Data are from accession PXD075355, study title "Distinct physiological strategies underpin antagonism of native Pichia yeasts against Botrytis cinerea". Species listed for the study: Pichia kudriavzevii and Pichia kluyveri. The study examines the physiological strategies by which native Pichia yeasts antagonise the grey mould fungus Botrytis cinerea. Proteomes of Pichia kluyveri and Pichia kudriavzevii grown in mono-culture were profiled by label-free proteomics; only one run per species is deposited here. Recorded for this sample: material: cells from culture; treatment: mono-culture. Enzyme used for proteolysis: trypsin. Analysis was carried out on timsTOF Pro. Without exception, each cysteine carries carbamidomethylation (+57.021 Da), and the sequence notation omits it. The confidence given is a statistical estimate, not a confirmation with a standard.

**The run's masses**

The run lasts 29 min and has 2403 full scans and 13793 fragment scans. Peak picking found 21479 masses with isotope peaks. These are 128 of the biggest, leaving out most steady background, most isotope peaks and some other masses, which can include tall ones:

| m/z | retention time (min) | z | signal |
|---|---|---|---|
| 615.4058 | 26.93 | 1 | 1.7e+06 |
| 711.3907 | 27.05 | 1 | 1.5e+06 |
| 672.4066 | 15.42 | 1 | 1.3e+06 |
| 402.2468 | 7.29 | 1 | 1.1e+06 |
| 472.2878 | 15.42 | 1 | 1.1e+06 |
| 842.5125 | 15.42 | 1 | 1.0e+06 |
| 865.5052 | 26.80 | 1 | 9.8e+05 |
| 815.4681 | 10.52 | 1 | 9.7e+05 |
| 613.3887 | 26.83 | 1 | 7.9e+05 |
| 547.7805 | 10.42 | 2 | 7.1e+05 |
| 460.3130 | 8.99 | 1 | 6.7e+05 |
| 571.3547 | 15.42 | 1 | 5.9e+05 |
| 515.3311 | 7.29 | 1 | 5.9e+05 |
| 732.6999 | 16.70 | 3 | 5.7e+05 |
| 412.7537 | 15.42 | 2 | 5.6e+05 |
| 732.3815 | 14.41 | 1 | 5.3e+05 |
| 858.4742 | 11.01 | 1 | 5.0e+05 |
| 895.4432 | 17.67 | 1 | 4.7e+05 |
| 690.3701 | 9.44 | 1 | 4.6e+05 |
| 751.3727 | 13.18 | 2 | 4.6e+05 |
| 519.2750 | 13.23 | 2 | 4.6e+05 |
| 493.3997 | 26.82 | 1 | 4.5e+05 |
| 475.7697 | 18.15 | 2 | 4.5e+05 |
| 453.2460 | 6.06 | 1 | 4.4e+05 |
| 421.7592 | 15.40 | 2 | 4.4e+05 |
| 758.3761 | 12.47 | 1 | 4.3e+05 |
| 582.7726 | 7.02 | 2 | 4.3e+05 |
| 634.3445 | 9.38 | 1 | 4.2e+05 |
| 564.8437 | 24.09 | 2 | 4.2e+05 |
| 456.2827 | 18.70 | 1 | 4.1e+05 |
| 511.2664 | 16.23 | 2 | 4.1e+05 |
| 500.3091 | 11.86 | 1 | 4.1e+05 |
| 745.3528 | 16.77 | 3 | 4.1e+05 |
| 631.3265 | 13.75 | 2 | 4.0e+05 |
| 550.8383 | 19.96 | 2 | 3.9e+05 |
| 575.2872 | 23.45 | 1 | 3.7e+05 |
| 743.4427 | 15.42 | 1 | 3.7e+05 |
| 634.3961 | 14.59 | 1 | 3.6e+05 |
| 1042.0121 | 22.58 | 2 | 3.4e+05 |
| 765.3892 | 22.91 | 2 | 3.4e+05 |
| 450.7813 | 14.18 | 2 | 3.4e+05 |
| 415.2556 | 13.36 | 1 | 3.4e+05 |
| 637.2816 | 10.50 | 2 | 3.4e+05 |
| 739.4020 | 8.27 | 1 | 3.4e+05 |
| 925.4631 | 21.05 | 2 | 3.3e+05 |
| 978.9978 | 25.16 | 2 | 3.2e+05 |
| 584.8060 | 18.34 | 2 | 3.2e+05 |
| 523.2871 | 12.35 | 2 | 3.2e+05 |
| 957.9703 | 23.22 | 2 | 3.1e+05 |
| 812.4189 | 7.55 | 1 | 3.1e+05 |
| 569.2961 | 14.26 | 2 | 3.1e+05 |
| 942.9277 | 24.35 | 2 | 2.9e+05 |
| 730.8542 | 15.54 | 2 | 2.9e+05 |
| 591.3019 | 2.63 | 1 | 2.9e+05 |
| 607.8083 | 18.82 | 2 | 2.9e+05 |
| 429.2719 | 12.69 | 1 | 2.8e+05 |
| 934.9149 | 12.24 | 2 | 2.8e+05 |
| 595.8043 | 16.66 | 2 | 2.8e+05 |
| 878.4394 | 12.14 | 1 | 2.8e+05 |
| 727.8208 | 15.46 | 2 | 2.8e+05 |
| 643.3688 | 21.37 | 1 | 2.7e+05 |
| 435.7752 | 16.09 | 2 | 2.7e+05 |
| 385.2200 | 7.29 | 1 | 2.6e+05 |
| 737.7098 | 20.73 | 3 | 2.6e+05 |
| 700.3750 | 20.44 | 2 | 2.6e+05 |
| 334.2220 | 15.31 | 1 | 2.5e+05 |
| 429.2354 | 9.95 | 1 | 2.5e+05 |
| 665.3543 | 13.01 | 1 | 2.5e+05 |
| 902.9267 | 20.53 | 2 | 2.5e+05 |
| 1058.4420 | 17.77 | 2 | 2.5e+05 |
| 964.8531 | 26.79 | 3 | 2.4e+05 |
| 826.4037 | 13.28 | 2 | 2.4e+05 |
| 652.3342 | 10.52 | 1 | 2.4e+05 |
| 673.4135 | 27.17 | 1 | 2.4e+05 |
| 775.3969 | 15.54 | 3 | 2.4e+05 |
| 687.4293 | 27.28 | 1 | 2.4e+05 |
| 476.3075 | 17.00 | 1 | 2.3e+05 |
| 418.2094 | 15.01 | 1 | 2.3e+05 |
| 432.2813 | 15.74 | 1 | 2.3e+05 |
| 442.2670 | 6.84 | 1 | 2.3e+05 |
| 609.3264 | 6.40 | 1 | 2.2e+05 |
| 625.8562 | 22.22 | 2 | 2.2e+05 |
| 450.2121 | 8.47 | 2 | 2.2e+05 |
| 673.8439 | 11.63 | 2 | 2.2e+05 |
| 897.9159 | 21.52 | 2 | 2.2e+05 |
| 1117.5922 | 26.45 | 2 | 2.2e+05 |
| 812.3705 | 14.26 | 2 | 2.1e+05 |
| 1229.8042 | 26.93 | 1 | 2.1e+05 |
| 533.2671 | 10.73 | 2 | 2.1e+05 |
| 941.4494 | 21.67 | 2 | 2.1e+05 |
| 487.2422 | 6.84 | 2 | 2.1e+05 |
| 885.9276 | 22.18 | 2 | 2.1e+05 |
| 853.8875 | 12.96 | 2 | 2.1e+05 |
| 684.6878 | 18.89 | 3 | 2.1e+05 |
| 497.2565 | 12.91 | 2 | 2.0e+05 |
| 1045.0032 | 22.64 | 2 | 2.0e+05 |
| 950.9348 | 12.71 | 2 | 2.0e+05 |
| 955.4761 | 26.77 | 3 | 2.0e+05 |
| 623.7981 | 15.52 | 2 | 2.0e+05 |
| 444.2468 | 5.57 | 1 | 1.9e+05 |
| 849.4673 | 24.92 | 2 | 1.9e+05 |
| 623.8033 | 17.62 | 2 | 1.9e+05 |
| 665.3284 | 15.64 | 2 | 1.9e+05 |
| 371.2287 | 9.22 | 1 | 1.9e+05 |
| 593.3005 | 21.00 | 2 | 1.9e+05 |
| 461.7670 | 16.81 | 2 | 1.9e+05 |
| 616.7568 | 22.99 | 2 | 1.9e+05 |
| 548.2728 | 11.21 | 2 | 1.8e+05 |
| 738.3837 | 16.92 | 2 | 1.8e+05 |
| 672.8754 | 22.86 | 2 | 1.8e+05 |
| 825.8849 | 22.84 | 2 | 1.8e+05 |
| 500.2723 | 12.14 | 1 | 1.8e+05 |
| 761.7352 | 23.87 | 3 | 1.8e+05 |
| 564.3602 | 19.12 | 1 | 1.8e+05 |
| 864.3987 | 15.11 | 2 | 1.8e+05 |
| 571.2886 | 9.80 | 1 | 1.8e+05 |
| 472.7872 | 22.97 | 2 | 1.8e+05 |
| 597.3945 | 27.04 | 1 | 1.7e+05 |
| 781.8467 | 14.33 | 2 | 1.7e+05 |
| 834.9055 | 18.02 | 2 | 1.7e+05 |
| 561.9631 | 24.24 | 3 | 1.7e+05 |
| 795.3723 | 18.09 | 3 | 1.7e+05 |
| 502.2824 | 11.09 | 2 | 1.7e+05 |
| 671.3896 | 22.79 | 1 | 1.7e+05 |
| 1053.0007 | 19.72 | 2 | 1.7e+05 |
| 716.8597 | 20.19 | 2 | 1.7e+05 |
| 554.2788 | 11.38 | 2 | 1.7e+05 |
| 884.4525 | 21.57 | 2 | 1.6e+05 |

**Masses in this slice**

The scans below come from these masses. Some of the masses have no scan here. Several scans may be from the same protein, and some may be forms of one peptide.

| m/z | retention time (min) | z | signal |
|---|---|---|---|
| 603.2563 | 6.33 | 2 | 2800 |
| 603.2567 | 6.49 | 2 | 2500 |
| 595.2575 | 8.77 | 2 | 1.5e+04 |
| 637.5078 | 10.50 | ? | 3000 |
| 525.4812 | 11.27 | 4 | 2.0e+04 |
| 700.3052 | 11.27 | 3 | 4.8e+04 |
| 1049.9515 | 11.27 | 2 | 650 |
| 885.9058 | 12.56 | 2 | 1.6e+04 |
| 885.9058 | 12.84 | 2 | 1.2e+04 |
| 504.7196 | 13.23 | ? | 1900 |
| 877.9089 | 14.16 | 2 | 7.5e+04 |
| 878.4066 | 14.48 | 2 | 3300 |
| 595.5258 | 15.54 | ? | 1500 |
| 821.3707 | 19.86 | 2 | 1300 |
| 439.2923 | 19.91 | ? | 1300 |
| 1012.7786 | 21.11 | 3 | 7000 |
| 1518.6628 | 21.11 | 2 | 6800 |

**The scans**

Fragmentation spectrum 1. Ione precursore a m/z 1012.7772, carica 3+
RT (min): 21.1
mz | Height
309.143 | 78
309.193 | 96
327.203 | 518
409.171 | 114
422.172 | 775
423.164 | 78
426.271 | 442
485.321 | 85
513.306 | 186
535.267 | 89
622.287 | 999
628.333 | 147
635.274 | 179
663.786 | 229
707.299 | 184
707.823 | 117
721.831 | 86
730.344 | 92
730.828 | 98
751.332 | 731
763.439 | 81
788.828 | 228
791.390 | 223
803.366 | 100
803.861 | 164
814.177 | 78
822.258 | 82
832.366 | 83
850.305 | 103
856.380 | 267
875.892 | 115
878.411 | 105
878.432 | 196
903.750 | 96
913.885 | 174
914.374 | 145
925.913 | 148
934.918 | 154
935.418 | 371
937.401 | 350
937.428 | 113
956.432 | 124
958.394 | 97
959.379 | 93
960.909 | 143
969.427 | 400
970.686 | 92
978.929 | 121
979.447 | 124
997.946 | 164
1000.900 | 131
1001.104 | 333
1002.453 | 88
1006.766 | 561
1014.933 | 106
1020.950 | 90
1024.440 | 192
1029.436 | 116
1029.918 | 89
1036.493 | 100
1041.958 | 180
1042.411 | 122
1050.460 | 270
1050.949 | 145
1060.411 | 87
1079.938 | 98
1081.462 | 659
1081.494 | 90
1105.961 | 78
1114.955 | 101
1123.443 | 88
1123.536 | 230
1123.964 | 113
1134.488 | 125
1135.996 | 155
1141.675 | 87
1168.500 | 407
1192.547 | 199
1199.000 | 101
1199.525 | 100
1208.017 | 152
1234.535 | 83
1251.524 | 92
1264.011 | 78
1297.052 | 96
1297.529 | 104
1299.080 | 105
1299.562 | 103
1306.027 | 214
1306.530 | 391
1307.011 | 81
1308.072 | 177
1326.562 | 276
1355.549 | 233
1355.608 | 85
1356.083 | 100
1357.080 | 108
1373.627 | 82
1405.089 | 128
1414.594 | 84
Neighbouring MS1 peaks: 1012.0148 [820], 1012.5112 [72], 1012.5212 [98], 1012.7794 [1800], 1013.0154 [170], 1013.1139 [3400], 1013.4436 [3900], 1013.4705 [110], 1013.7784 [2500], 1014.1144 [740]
Peptide call: NLVVSDYSTGSSYSYSGTSGSWESIDCK
Certainty: 99%
Source protein: Crh-like protein (C5L36_0C11250, A0A2U9R729)
Fragment matches: b3-H2O (309.193), b3 (327.203), int YSTG (409.171), y3 (422.172), b4 (426.271), b5 (513.306), y5 (622.287), b6 (628.333), y11^2+ (635.274), y12^2+ (663.786), y13^2+ (707.299), y6 (751.332), y14^2+ (788.828), b7 (791.390), b8 (878.432), y16^2+ (913.885), y7 (937.401), y18^2+ (1000.900), parent-H2O^3+ (1006.766), y8 (1024.440), y19^2+ (1029.436), b10 (1036.493), y20^2+ (1079.938), y9 (1081.462), y21-NH3^2+ (1114.955), y21^2+ (1123.443), b11 (1123.536), y10 (1168.500), b12-H2O (1192.547), y11-H2O (1251.524), y24-NH3^2+ (1297.529), y24^2+ (1306.027), y24^2+ iso1 (1306.530), y12 (1326.562), y25^2+ (1355.549), b13-H2O (1355.608), b13 (1373.627), y26^2+ (1405.089)

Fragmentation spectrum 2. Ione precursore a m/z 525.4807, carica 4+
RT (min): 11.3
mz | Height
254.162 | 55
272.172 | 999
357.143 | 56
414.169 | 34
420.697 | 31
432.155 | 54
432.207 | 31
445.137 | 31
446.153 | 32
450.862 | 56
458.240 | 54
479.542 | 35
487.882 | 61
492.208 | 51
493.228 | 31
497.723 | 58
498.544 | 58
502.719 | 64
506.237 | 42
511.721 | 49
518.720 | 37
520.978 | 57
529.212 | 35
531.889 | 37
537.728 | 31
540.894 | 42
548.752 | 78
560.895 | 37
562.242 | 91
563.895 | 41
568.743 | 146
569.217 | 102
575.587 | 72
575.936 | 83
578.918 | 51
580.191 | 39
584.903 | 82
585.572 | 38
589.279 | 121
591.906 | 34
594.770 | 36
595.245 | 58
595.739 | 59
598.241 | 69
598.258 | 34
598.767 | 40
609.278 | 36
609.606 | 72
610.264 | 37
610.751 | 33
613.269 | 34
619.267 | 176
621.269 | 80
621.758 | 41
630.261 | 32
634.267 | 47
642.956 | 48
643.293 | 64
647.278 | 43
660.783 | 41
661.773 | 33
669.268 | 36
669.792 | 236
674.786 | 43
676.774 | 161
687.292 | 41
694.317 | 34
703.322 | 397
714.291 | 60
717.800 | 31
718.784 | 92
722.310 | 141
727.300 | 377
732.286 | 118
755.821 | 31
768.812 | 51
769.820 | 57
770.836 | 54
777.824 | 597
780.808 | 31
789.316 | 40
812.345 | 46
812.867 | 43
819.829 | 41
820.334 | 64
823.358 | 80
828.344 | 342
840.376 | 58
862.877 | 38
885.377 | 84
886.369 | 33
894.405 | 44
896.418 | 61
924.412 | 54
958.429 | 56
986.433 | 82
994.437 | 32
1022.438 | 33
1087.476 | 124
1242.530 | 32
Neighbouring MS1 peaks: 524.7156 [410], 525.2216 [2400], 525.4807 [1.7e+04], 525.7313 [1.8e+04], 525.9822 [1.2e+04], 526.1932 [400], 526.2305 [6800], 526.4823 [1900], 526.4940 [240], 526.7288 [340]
Peptide call: GDTTTYDRGEYHNMADPR
Certainty: 99%
Source protein: Crh-like protein (C5L36_0C11250, A0A2U9R729)
Fragment matches: y2-H2O (254.162), y2 (272.172), b4-H2O (357.143), y7^2+ (420.697), int NMAD (432.155), y4 (458.240), y8-H2O^2+ (493.228), int RGEY (506.237), parent-H2O^4+ (520.978), y14^3+ (575.587), y5 (589.279), y10^2+ (595.245), y15^3+ (609.278), b11-H2O^2+ (621.269), b11-NH3^2+ (621.758), b11^2+ (630.261), y16^3+ (642.956), y16^3+ iso1 (643.293), y6 (703.322), y12-NH3^2+ (722.310), b13^2+ (755.821), y13^2+ (812.345), y7-NH3 (823.358), y7 (840.376), y14^2+ (862.877), y8-NH3 (986.433)

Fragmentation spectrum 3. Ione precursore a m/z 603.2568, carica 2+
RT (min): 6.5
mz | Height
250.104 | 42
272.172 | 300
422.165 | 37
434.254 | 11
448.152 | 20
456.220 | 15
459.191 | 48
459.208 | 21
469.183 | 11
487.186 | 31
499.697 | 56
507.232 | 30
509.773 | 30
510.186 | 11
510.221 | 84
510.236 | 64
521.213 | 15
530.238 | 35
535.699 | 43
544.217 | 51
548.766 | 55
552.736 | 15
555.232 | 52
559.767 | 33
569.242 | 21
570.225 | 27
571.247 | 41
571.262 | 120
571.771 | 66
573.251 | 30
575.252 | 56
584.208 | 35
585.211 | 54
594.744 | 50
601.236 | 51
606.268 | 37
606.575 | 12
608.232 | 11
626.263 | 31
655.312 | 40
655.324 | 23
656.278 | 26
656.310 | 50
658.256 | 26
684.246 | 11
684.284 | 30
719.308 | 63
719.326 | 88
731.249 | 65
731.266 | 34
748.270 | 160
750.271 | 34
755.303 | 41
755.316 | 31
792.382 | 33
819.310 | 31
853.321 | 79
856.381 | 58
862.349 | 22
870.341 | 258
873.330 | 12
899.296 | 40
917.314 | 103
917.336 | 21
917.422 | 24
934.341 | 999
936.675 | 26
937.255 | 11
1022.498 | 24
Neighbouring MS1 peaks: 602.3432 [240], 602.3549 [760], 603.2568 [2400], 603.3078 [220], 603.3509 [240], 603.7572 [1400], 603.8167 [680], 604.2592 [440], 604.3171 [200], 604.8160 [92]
Peptide call: GEYHNM[Oxidation]ADPR
Certainty: 99%
Source protein: Crh-like protein (C5L36_0C11250, A0A2U9R729)
Fragment matches: y2 (272.172), int NM[Oxidation]AD (448.152), b4-H2O (469.183), b4 (487.186), y8^2+ (510.221), int EYHN (544.217), b5-NH3 (584.208), parent-NH3^2+ (594.744), b5 (601.236), y6-CH4SO (655.312), y6 (719.308), b6-NH3 (731.249), b6 (748.270), b7 (819.310), y7 (856.381), b8-CH4SO (870.341), b8-NH3 (917.314), b8 (934.341)

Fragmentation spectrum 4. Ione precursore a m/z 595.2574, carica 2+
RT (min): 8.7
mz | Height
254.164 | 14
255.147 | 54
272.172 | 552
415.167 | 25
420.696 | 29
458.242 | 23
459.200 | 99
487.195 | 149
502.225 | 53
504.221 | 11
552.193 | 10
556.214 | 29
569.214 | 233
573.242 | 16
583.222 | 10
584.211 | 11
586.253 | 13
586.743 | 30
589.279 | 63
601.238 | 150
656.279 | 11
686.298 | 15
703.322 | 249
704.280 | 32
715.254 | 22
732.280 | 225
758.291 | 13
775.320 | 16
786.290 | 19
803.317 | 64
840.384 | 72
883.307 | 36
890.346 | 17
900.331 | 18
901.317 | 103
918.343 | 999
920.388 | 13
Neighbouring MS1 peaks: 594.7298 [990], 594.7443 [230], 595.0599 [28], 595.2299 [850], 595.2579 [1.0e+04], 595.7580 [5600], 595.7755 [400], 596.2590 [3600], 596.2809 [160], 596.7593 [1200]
Compared with scan 3, the neutral mass is about 16.00 Da lighter. The peaks in common include scan 3's b4, b5 and y2. Moved by the same mass: scan 3's b6 to 732.280, b7 to 803.317, b8 to 918.343, y6 to 703.322, y7 to 840.384.
Peptide call: GEYHNMADPR
Certainty: 99%
Source protein: Crh-like protein (C5L36_0C11250, A0A2U9R729)
Fragment matches: y2-H2O (254.164), y2-NH3 (255.147), y2 (272.172), int MADP (415.167), y7^2+ (420.696), y4 (458.242), a4 (459.200), b4 (487.195), y8^2+ (502.225), a5 (573.242), b5-H2O (583.222), b5-NH3 (584.211), parent-H2O^2+ (586.253), parent-NH3^2+ (586.743), y5 (589.279), b5 (601.238), y6-NH3 (686.298), y6 (703.322), a6 (704.280), b6-NH3 (715.254), b6 (732.280), a7 (775.320), b7-NH3 (786.290), b7 (803.317), y7 (840.384), a8 (890.346), b8-H2O (900.331), b8-NH3 (901.317), b8 (918.343)

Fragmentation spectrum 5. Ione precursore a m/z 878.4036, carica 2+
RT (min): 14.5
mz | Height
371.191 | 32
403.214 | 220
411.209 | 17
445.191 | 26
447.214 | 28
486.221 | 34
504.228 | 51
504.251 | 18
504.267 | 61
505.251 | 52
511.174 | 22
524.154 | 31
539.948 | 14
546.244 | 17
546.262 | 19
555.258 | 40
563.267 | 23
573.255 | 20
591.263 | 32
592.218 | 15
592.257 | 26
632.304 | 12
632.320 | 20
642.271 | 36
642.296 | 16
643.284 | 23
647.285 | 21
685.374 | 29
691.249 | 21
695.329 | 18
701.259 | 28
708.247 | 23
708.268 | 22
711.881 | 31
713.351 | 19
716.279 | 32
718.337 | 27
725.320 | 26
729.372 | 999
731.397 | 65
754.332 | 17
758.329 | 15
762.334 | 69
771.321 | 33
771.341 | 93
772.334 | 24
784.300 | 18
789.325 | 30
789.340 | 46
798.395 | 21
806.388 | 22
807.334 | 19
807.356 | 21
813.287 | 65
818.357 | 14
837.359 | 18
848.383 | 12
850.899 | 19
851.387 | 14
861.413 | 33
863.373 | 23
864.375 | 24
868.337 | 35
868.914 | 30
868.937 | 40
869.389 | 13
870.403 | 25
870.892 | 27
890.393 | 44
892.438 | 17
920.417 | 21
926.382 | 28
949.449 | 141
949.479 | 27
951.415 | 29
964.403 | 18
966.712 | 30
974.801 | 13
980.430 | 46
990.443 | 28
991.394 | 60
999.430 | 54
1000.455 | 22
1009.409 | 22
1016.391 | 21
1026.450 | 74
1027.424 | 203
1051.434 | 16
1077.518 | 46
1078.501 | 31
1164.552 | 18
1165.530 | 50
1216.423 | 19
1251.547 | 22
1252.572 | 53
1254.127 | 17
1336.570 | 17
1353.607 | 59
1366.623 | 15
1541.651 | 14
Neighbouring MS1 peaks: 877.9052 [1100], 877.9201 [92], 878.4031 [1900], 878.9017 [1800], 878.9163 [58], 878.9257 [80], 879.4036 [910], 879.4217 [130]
Peptide call: TLSSDSSQ[Deamidated]GYPQTPMR
Certainty: 95%
Source protein: Crh-like protein (C5L36_0C11250, A0A2U9R729)
Fragment matches: b4-H2O (371.191), y3 (403.214), b5-H2O (486.221), b5 (504.228), y4 (504.267), int PQTPM (555.258), a6 (563.267), b6-H2O (573.255), b6 (591.263), y5 (632.320), y6 (729.372), y14-H2O^2+ (762.334), y14^2+ (771.321), b8-H2O (789.325), b8 (807.334), b9 (864.375), parent-H2O^2+ (869.389), y7 (892.438), y8 (949.449), a10 (999.430), b10-H2O (1009.409), b10 (1027.424), y9 (1078.501), y10 (1165.530), y11 (1252.572), b13-NH3 (1336.570), b13 (1353.607), y14 (1541.651)

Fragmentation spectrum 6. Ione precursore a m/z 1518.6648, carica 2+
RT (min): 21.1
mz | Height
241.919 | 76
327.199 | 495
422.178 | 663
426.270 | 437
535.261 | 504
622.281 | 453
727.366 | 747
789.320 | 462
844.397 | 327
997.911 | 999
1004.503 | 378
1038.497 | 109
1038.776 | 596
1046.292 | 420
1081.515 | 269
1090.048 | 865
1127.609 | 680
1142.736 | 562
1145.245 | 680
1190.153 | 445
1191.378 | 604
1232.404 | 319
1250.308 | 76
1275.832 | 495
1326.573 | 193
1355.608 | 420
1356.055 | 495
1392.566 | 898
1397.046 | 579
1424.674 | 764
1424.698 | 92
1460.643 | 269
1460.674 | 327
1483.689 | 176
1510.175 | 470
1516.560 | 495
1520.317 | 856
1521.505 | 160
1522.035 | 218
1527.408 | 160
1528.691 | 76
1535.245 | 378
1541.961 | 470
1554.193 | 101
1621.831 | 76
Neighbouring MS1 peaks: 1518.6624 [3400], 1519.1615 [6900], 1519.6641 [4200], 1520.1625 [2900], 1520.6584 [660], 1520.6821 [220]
The same neutral mass as scan 1, at another charge and at about the same time. Recurring here: scan 1's b3, b4, y3, y5 and y12.
Peptide call: NLVVSDYSTGSSYSYSGTSGSWESIDCK
Certainty: 90%
Source protein: Crh-like protein (C5L36_0C11250, A0A2U9R729)
Fragment matches: b3 (327.199), y3 (422.178), b4 (426.270), y4 (535.261), y5 (622.281), y12 (1326.573), b13-H2O (1355.608), b14 (1460.643)

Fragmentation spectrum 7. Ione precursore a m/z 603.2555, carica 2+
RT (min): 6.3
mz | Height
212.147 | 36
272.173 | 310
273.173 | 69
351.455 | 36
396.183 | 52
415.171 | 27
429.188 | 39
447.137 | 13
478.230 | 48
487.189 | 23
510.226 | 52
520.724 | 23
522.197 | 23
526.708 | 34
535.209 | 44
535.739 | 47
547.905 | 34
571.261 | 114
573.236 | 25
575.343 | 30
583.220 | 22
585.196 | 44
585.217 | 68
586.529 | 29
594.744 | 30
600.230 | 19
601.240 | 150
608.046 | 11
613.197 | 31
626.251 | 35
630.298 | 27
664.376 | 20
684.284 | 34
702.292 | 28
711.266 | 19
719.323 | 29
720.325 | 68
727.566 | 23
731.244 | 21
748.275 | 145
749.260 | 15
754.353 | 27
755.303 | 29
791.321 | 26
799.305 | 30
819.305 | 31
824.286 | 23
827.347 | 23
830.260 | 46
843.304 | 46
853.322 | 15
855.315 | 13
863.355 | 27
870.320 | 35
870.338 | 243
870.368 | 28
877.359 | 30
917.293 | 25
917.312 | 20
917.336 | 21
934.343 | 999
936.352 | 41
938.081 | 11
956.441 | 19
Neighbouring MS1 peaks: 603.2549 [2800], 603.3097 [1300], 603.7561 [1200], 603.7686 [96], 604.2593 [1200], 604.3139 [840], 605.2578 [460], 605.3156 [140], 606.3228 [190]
Same precursor as scan 3 and at about the same time. Shared peaks include scan 3's b4, b5, b6, b7, b8, y2, y6 and y8^2+.
Peptide call: GEYHNM[Oxidation]ADPR
Certainty: 99%
Source protein: Crh-like protein (C5L36_0C11250, A0A2U9R729)
Fragment matches: y2 (272.173), b4 (487.189), y8^2+ (510.226), parent-CH4SO^2+ (571.261), parent-NH3^2+ (594.744), b5 (601.240), y6-NH3 (702.292), y6 (719.323), b6-NH3 (731.244), b6 (748.275), a7 (791.321), b7 (819.305), b8-CH4SO (870.338), b8-NH3 (917.312), b8 (934.343)

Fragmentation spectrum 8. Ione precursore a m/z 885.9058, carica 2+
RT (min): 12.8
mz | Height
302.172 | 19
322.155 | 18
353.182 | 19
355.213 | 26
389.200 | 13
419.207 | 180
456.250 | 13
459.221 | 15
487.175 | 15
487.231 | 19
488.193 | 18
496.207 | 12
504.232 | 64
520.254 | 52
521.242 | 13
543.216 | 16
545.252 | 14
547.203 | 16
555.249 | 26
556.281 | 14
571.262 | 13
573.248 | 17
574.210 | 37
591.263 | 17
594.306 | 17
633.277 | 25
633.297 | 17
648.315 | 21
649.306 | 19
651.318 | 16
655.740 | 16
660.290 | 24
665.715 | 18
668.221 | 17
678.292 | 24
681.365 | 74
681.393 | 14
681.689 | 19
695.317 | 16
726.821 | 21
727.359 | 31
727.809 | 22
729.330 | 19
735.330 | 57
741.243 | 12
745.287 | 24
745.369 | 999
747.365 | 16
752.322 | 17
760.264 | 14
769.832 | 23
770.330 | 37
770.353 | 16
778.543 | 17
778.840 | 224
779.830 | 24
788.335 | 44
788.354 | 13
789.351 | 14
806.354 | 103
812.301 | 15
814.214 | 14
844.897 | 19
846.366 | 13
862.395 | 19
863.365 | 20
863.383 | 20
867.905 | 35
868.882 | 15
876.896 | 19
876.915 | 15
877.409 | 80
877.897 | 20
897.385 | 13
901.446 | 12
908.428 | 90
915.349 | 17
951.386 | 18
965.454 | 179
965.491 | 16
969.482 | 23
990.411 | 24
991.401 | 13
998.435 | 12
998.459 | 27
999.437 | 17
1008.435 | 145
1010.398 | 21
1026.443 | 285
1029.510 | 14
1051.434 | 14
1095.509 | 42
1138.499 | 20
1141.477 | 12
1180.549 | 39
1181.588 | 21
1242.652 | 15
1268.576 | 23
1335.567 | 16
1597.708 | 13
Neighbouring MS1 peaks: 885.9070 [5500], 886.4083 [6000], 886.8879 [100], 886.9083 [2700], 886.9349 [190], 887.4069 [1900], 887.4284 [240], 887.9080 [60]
Compared with scan 5, the neutral mass is about 15.00 Da heavier. Shared peaks include scan 5's b5 and b6. Shifted by that mass, divided by the ion's charge: scan 5's y10 to 1180.549, y14^2+ to 778.840.
Peptide call: TLSSDSSQGYPQTPM[Oxidation]R
Certainty: 99%
Source protein: Crh-like protein (C5L36_0C11250, A0A2U9R729)
Fragment matches: b3 (302.172), y2 (322.155), b4 (389.200), y3 (419.207), b5 (504.232), y4 (520.254), b6-H2O (573.248), b6 (591.263), y5 (648.315), b7-H2O (660.290), b7 (678.292), y6-CH4SO (681.365), y6-H2O (727.359), y13^2+ (735.330), y6 (745.369), y14-H2O^2+ (769.832), y14-NH3^2+ (770.330), y14^2+ (778.840), b8-H2O (788.335), b8 (806.354), b9 (863.383), parent-H2O^2+ (876.896), y7 (908.428), y8 (965.454), b10-H2O (1008.435), b10 (1026.443), y9-CH4SO (1029.510), y10 (1180.549), b13-NH3 (1335.567)

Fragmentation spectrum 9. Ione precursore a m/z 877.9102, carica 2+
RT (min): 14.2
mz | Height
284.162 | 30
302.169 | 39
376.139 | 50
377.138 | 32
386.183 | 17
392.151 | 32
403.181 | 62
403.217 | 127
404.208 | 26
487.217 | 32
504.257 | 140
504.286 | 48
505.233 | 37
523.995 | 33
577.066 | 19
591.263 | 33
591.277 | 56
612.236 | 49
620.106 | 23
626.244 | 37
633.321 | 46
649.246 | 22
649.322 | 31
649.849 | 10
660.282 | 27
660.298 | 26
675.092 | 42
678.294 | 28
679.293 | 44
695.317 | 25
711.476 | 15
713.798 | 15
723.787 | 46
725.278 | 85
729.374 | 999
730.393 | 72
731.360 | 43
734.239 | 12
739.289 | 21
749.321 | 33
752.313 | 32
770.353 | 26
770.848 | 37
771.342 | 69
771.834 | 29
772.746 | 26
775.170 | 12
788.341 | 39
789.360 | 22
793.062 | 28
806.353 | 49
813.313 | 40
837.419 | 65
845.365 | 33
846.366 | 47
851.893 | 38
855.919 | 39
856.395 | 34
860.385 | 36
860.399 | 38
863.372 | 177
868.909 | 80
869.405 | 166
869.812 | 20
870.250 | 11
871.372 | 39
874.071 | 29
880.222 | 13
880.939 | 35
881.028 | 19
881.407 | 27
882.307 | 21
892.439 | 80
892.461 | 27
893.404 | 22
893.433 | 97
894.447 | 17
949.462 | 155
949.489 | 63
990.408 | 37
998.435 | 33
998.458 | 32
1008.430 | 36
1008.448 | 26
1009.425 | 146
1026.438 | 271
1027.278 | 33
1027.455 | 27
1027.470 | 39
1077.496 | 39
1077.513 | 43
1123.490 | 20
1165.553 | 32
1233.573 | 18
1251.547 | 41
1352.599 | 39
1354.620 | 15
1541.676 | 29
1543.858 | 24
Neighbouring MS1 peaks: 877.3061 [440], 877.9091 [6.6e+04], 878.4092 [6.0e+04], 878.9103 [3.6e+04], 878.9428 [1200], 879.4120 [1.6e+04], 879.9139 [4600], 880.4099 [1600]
Against scan 5, the neutral mass is about 0.99 Da lighter. Recurring here: scan 5's b6, y3, y4, y6, y7 and y8. Shifted by that mass: that scan's b8 to 806.353, b9 to 863.372, b10 to 1026.438, b13 to 1352.599, y9 to 1077.513.
Peptide call: TLSSDSSQGYPQTPMR
Certainty: 99%
Source protein: Crh-like protein (C5L36_0C11250, A0A2U9R729)
Fragment matches: b3-H2O (284.162), b3 (302.169), y3-NH3 (386.183), int LSSD (403.181), y3 (403.217), y4 (504.257), b6 (591.263), b7-H2O (660.282), b7 (678.294), y6 (729.374), y14^2+ (770.848), b8-H2O (788.341), b8 (806.353), b9-H2O (845.365), b9 (863.372), parent-H2O^2+ (868.909), parent-NH3^2+ (869.405), y7 (892.439), y8 (949.462), b10-H2O (1008.430), b10-NH3 (1009.425), b10 (1026.438), y9 (1077.513), b11 (1123.490), y11-H2O (1233.573), b12 (1251.547), b13 (1352.599)

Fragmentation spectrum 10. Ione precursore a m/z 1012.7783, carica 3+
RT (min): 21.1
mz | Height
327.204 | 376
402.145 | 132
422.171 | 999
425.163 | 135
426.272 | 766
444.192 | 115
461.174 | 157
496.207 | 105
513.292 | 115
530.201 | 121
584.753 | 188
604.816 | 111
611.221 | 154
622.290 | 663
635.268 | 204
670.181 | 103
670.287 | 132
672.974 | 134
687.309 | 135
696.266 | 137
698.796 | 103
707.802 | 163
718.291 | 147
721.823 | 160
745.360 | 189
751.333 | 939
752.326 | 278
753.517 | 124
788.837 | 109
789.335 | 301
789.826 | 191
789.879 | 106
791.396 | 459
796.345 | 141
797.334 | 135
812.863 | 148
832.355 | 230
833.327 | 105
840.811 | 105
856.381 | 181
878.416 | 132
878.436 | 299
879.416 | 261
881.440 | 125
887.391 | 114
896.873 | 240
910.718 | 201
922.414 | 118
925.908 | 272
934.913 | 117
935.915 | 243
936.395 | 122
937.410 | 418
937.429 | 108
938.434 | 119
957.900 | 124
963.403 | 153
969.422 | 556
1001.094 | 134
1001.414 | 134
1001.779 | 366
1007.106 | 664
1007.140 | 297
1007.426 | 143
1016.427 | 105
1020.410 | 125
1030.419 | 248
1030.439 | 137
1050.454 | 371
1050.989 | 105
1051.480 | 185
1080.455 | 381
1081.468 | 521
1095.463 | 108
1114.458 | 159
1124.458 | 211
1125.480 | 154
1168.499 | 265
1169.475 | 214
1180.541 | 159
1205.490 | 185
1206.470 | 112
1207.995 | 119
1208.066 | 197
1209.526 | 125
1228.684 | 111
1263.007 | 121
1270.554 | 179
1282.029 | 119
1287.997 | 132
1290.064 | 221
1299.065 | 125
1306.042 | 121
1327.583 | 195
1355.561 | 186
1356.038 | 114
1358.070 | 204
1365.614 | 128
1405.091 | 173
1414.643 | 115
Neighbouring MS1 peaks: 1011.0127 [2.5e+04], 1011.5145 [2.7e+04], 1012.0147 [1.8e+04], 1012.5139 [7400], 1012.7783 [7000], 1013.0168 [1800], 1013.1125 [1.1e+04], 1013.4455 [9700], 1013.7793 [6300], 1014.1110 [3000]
The same neutral mass as scan 6, in a different charge state and at about the same time. Recurring here: scan 6's b3, b4, y3 and y5.
Peptide call: NLVVSDYSTGSSYSYSGTSGSWESIDCK
Certainty: 99%
Source protein: Crh-like protein (C5L36_0C11250, A0A2U9R729)
Fragment matches: b3 (327.204), y3 (422.171), b4 (426.272), y10^2+ (584.753), y5 (622.290), y13-NH3^2+ (698.796), y6 (751.333), y14^2+ (788.837), b7 (791.396), y15^2+ (832.355), y7 (937.410), parent-NH3^3+ (1007.106), y8-NH3 (1007.426), y19-H2O^2+ (1020.410), y9 (1081.468), y21-H2O^2+ (1114.458), y10 (1168.499), y24^2+ (1306.042), y25^2+ (1355.561), y26^2+ (1405.091)

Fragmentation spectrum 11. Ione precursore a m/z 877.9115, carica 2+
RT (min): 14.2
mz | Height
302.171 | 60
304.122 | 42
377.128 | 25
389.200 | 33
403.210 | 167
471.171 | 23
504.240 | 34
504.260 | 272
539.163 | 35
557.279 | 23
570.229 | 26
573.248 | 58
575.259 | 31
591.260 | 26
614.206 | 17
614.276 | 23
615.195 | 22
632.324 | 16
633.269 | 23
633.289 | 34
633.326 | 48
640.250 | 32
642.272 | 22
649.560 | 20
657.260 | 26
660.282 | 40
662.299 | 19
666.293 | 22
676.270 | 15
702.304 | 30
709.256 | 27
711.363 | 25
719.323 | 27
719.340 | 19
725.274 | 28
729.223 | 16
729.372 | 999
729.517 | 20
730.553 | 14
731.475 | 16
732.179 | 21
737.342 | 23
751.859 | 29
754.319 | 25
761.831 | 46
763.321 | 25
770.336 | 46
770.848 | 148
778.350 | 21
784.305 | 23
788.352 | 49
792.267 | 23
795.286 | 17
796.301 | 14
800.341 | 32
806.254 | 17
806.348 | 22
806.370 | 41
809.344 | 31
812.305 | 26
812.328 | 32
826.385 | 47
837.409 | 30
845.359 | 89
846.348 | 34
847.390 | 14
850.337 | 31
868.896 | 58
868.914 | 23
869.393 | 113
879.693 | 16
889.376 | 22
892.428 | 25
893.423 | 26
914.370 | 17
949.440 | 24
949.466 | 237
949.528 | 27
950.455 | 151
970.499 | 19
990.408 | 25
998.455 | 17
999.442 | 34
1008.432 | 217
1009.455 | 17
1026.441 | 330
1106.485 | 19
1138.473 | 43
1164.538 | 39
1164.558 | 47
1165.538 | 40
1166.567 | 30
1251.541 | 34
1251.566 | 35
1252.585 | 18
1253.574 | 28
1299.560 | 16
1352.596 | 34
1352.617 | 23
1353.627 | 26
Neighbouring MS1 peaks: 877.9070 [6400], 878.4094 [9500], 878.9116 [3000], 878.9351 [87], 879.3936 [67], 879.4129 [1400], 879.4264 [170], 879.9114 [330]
The same precursor as scan 9 and at about the same time. The peaks in common include scan 9's b12, b13, y3, y4, y6, y7, y8 and y14^2+.
Peptide call: TLSSDSSQGYPQTPMR
Certainty: 99%
Source protein: Crh-like protein (C5L36_0C11250, A0A2U9R729)
Fragment matches: b3 (302.171), int SSDS (377.128), b4 (389.200), y3 (403.210), y4 (504.260), b6-H2O (573.248), b6 (591.260), y5 (632.324), b7-H2O (660.282), y6-H2O (711.363), y6 (729.372), y14-H2O^2+ (761.831), y14^2+ (770.848), b8-H2O (788.352), b8 (806.348), b9-H2O (845.359), b9-NH3 (846.348), parent-H2O^2+ (868.896), parent-NH3^2+ (869.393), y7 (892.428), y8 (949.466), b10-H2O (1008.432), b10 (1026.441), b11-NH3 (1106.485), y10 (1164.538), y10 iso1 (1165.538), b12 (1251.541), y11 (1251.566), b13 (1352.596)

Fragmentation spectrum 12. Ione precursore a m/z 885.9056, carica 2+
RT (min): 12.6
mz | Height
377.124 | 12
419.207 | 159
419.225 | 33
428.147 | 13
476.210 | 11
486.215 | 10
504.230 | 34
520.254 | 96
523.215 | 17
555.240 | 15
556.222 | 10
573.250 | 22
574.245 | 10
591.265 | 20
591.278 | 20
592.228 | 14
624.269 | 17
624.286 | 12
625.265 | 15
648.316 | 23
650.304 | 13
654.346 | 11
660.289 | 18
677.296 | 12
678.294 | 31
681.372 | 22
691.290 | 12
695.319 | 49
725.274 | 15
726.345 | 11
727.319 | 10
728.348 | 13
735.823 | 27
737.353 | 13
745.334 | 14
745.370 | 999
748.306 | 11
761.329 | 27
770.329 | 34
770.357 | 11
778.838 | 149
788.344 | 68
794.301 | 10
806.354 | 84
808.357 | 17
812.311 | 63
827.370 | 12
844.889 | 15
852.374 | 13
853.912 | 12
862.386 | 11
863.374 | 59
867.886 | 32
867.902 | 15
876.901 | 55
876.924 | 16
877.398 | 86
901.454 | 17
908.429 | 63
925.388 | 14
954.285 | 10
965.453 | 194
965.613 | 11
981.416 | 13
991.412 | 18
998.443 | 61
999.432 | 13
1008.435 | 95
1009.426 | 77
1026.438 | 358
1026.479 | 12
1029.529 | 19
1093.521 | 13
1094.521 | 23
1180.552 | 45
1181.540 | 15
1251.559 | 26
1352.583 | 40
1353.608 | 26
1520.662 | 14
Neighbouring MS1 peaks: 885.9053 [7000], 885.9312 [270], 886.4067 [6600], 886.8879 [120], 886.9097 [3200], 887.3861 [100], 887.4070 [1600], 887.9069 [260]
The same precursor as scan 8 and at about the same time. Shared peaks include that scan's y3, y4, y5, y6, y7, y8, y10 and y14^2+.
Peptide call: TLSSDSSQGYPQTPM[Oxidation]R
Certainty: 98%
Source protein: Crh-like protein (C5L36_0C11250, A0A2U9R729)
Fragment matches: y3 (419.207), b5-H2O (486.215), b5 (504.230), y4 (520.254), b6-H2O (573.250), b6 (591.265), y5 (648.316), a7 (650.304), b7-H2O (660.289), b7 (678.294), y6-CH4SO (681.372), y6-NH3 (728.348), y6 (745.370), y14-NH3^2+ (770.329), y14^2+ (778.838), b8-H2O (788.344), b8 (806.354), b9 (863.374), parent-H2O^2+ (876.901), parent-NH3^2+ (877.398), y8-CH4SO (901.454), y7 (908.429), y8 (965.453), a10 (998.443), b10-H2O (1008.435), b10 (1026.438), y9 (1093.521), y10 (1180.552), b12 (1251.559), b13 (1352.583)

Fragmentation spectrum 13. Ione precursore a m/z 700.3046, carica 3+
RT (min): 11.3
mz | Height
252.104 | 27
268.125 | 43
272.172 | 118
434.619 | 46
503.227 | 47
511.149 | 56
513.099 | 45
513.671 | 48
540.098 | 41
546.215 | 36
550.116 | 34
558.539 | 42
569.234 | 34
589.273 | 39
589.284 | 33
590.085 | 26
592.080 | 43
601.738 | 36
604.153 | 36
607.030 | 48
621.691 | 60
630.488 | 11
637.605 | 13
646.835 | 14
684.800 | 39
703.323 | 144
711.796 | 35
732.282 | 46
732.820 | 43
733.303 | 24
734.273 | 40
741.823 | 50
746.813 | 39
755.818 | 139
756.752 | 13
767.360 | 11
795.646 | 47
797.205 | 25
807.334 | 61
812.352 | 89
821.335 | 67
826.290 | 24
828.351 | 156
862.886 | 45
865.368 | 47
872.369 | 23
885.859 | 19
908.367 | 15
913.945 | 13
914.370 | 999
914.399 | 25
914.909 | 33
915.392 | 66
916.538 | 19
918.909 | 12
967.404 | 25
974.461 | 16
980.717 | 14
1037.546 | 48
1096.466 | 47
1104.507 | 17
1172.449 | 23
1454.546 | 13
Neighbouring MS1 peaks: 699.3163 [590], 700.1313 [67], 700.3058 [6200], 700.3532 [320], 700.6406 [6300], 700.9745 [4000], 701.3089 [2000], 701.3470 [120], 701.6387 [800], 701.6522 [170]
The same neutral mass as scan 2, at another charge and at about the same time. Shared peaks include scan 2's b13^2+, y2, y5, y6, y13^2+ and y14^2+.
Peptide call: GDTTTYDRGEYHNMADPR
Certainty: 90%
Source protein: Crh-like protein (C5L36_0C11250, A0A2U9R729)
Fragment matches: y2 (272.172), int YHNM (546.215), y5 (589.273), y6 (703.323), b13-H2O^2+ (746.813), b13^2+ (755.818), y13^2+ (812.352), b14^2+ (821.335), y14^2+ (862.886), b16^2+ (914.370), b9 (967.404), b10 (1096.466)

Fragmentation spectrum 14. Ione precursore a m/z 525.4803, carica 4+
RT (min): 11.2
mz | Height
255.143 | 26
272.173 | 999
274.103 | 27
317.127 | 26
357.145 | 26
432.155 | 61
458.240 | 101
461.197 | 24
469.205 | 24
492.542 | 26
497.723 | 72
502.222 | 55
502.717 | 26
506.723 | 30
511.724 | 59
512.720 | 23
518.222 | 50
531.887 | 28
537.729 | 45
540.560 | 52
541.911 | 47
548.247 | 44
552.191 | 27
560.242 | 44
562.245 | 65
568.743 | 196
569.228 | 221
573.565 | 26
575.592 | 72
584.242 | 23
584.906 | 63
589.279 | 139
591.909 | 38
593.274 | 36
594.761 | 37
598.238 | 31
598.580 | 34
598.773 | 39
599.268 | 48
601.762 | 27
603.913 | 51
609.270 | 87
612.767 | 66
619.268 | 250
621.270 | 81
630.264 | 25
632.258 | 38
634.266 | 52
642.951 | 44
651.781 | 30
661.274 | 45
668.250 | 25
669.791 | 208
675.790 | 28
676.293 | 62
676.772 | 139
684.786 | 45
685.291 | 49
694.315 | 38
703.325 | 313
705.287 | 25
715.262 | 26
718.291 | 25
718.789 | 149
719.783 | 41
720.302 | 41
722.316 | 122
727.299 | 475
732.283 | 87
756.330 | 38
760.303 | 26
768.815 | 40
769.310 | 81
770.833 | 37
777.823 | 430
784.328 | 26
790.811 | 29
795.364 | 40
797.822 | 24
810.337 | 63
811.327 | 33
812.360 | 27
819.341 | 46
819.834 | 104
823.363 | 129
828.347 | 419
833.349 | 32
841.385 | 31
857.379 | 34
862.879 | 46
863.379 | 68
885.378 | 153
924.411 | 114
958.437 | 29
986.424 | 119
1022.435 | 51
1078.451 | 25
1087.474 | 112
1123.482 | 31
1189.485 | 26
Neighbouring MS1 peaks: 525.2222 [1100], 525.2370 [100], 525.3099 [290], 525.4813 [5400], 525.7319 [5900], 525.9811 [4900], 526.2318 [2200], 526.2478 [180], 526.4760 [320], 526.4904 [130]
Same neutral mass as scan 13, at another charge and at about the same time. The peaks in common include scan 13's y2, y5, y6, y13^2+ and y14^2+.
Peptide call: GDTTTYDRGEYHNMADPR
Certainty: 99%
Source protein: Crh-like protein (C5L36_0C11250, A0A2U9R729)
Fragment matches: y2-NH3 (255.143), y2 (272.173), b3 (274.103), int NMA (317.127), b4-H2O (357.145), int NMAD (432.155), y4 (458.240), y8^2+ (502.222), y13^3+ (541.911), y14^3+ (575.592), y5 (589.279), y15^3+ (609.270), b11^2+ (630.264), y16^3+ (642.951), y6 (703.325), y12-NH3^2+ (722.316), y13^2+ (812.360), y7-NH3 (823.363), y14^2+ (862.879), y14^2+ iso1 (863.379), y8-NH3 (986.424), b10-H2O (1078.451), y10 (1189.485)

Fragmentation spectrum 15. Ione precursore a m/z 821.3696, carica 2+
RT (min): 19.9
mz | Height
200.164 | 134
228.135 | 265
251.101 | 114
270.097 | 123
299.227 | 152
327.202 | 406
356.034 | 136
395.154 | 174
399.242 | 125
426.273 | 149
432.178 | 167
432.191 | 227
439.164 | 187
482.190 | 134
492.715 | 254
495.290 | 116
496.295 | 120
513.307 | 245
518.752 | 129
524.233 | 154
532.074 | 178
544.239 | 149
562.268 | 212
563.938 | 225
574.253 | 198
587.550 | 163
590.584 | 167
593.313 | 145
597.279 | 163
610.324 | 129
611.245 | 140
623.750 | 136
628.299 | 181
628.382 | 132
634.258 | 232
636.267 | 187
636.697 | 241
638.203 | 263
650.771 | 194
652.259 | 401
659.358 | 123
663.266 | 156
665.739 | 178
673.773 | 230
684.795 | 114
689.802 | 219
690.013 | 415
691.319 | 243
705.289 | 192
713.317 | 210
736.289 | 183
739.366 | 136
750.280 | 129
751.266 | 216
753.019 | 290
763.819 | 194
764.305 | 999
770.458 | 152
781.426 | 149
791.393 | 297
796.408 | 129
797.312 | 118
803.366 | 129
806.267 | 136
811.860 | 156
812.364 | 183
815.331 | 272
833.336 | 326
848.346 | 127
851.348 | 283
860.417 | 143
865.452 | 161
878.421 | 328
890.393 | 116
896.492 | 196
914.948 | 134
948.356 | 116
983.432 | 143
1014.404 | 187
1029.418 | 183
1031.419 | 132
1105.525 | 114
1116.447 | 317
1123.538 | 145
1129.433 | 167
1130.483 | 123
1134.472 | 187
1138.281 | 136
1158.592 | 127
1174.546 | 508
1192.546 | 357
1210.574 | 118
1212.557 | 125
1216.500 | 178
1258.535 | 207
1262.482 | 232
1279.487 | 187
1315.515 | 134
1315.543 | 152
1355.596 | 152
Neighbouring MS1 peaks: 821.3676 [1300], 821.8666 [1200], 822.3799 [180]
Relative to scan 1, this peptide measures about 1394.59 Da lighter. Shared peaks include that scan's b3, b4, b5, b7, b8 and b11.
Peptide call: NLVVSDYSTGSSYSY
Certainty: 99%
Source protein: Crh-like protein (C5L36_0C11250, A0A2U9R729)
Fragment matches: b2 (228.135), y2-H2O (251.101), b3 (327.202), b4 (426.273), y3 (432.178), b5-H2O (495.290), b5 (513.307), b6-H2O (610.324), y6 (663.266), y7 (764.305), b7 (791.393), parent-H2O^2+ (812.364), y8-H2O (833.336), y8 (851.348), b8-H2O (860.417), b8 (878.421), y9 (1014.404), b11-H2O (1105.525), b11 (1123.538), y10 (1129.433), b12-H2O (1192.546), b12 (1210.574), y12 (1315.543), b13-H2O (1355.596)

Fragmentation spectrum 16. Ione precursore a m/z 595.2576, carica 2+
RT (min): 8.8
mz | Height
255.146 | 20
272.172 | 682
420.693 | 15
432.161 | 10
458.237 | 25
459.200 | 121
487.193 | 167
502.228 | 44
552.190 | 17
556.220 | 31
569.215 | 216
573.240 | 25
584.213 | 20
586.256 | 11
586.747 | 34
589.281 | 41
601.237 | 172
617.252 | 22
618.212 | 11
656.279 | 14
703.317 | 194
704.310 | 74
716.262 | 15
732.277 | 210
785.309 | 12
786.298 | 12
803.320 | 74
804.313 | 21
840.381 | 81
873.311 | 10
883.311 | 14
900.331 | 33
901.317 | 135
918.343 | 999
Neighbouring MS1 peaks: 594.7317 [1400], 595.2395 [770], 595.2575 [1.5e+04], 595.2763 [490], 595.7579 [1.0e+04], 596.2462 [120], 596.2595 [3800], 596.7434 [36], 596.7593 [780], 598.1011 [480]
The same precursor as scan 4 and at about the same time. Shared peaks include that scan's b8, y2, y4, y5, y6, y7, y7^2+ and y8^2+.
Peptide call: GEYHNMADPR
Certainty: 99%
Source protein: Crh-like protein (C5L36_0C11250, A0A2U9R729)
Fragment matches: y2-NH3 (255.146), y2 (272.172), y7^2+ (420.693), y4 (458.237), a4 (459.200), b4 (487.193), y8^2+ (502.228), a5 (573.240), b5-NH3 (584.213), parent-H2O^2+ (586.256), parent-NH3^2+ (586.747), y5 (589.281), b5 (601.237), y6 (703.317), b6 (732.277), b7-H2O (785.309), b7 (803.320), y7 (840.381), b8-H2O (900.331), b8-NH3 (901.317), b8 (918.343)

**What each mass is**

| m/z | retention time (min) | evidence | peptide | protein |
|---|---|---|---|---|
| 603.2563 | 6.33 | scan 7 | GEYHNM[Oxidation]ADPR | Crh-like protein (A0A2U9R729) |
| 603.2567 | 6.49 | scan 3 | GEYHNM[Oxidation]ADPR | Crh-like protein (A0A2U9R729) |
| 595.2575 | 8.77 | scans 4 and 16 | GEYHNMADPR | Crh-like protein (A0A2U9R729) |
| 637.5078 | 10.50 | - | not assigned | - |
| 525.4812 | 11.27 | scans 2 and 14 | GDTTTYDRGEYHNMADPR | Crh-like protein (A0A2U9R729) |
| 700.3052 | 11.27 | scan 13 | GDTTTYDRGEYHNMADPR | Crh-like protein (A0A2U9R729) |
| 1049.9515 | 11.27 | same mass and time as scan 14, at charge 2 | GDTTTYDRGEYHNMADPR | Crh-like protein (A0A2U9R729) |
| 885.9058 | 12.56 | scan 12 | TLSSDSSQGYPQTPM[Oxidation]R | Crh-like protein (A0A2U9R729) |
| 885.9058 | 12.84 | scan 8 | TLSSDSSQGYPQTPM[Oxidation]R | Crh-like protein (A0A2U9R729) |
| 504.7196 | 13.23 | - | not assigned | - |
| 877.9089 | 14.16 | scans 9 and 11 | TLSSDSSQGYPQTPMR | Crh-like protein (A0A2U9R729) |
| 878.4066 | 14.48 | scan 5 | TLSSDSSQ[Deamidated]GYPQTPMR | Crh-like protein (A0A2U9R729) |
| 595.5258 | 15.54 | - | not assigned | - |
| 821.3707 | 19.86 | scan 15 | NLVVSDYSTGSSYSY | Crh-like protein (A0A2U9R729) |
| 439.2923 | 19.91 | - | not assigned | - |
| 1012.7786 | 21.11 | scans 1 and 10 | NLVVSDYSTGSSYSYSGTSGSWESIDCK | Crh-like protein (A0A2U9R729) |
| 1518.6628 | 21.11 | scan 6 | NLVVSDYSTGSSYSYSGTSGSWESIDCK | Crh-like protein (A0A2U9R729) |

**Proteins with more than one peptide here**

- Scans 1, 2, 3, 4, 5, 6, 7, 8, 9, 10, 11, 12, 13, 14, 15 and 16: 5 peptides of Crh-like protein (C5L36_0C11250, A0A2U9R729). These scans cover residues 159-176, 202-217 and 255-282 of its 497 residues.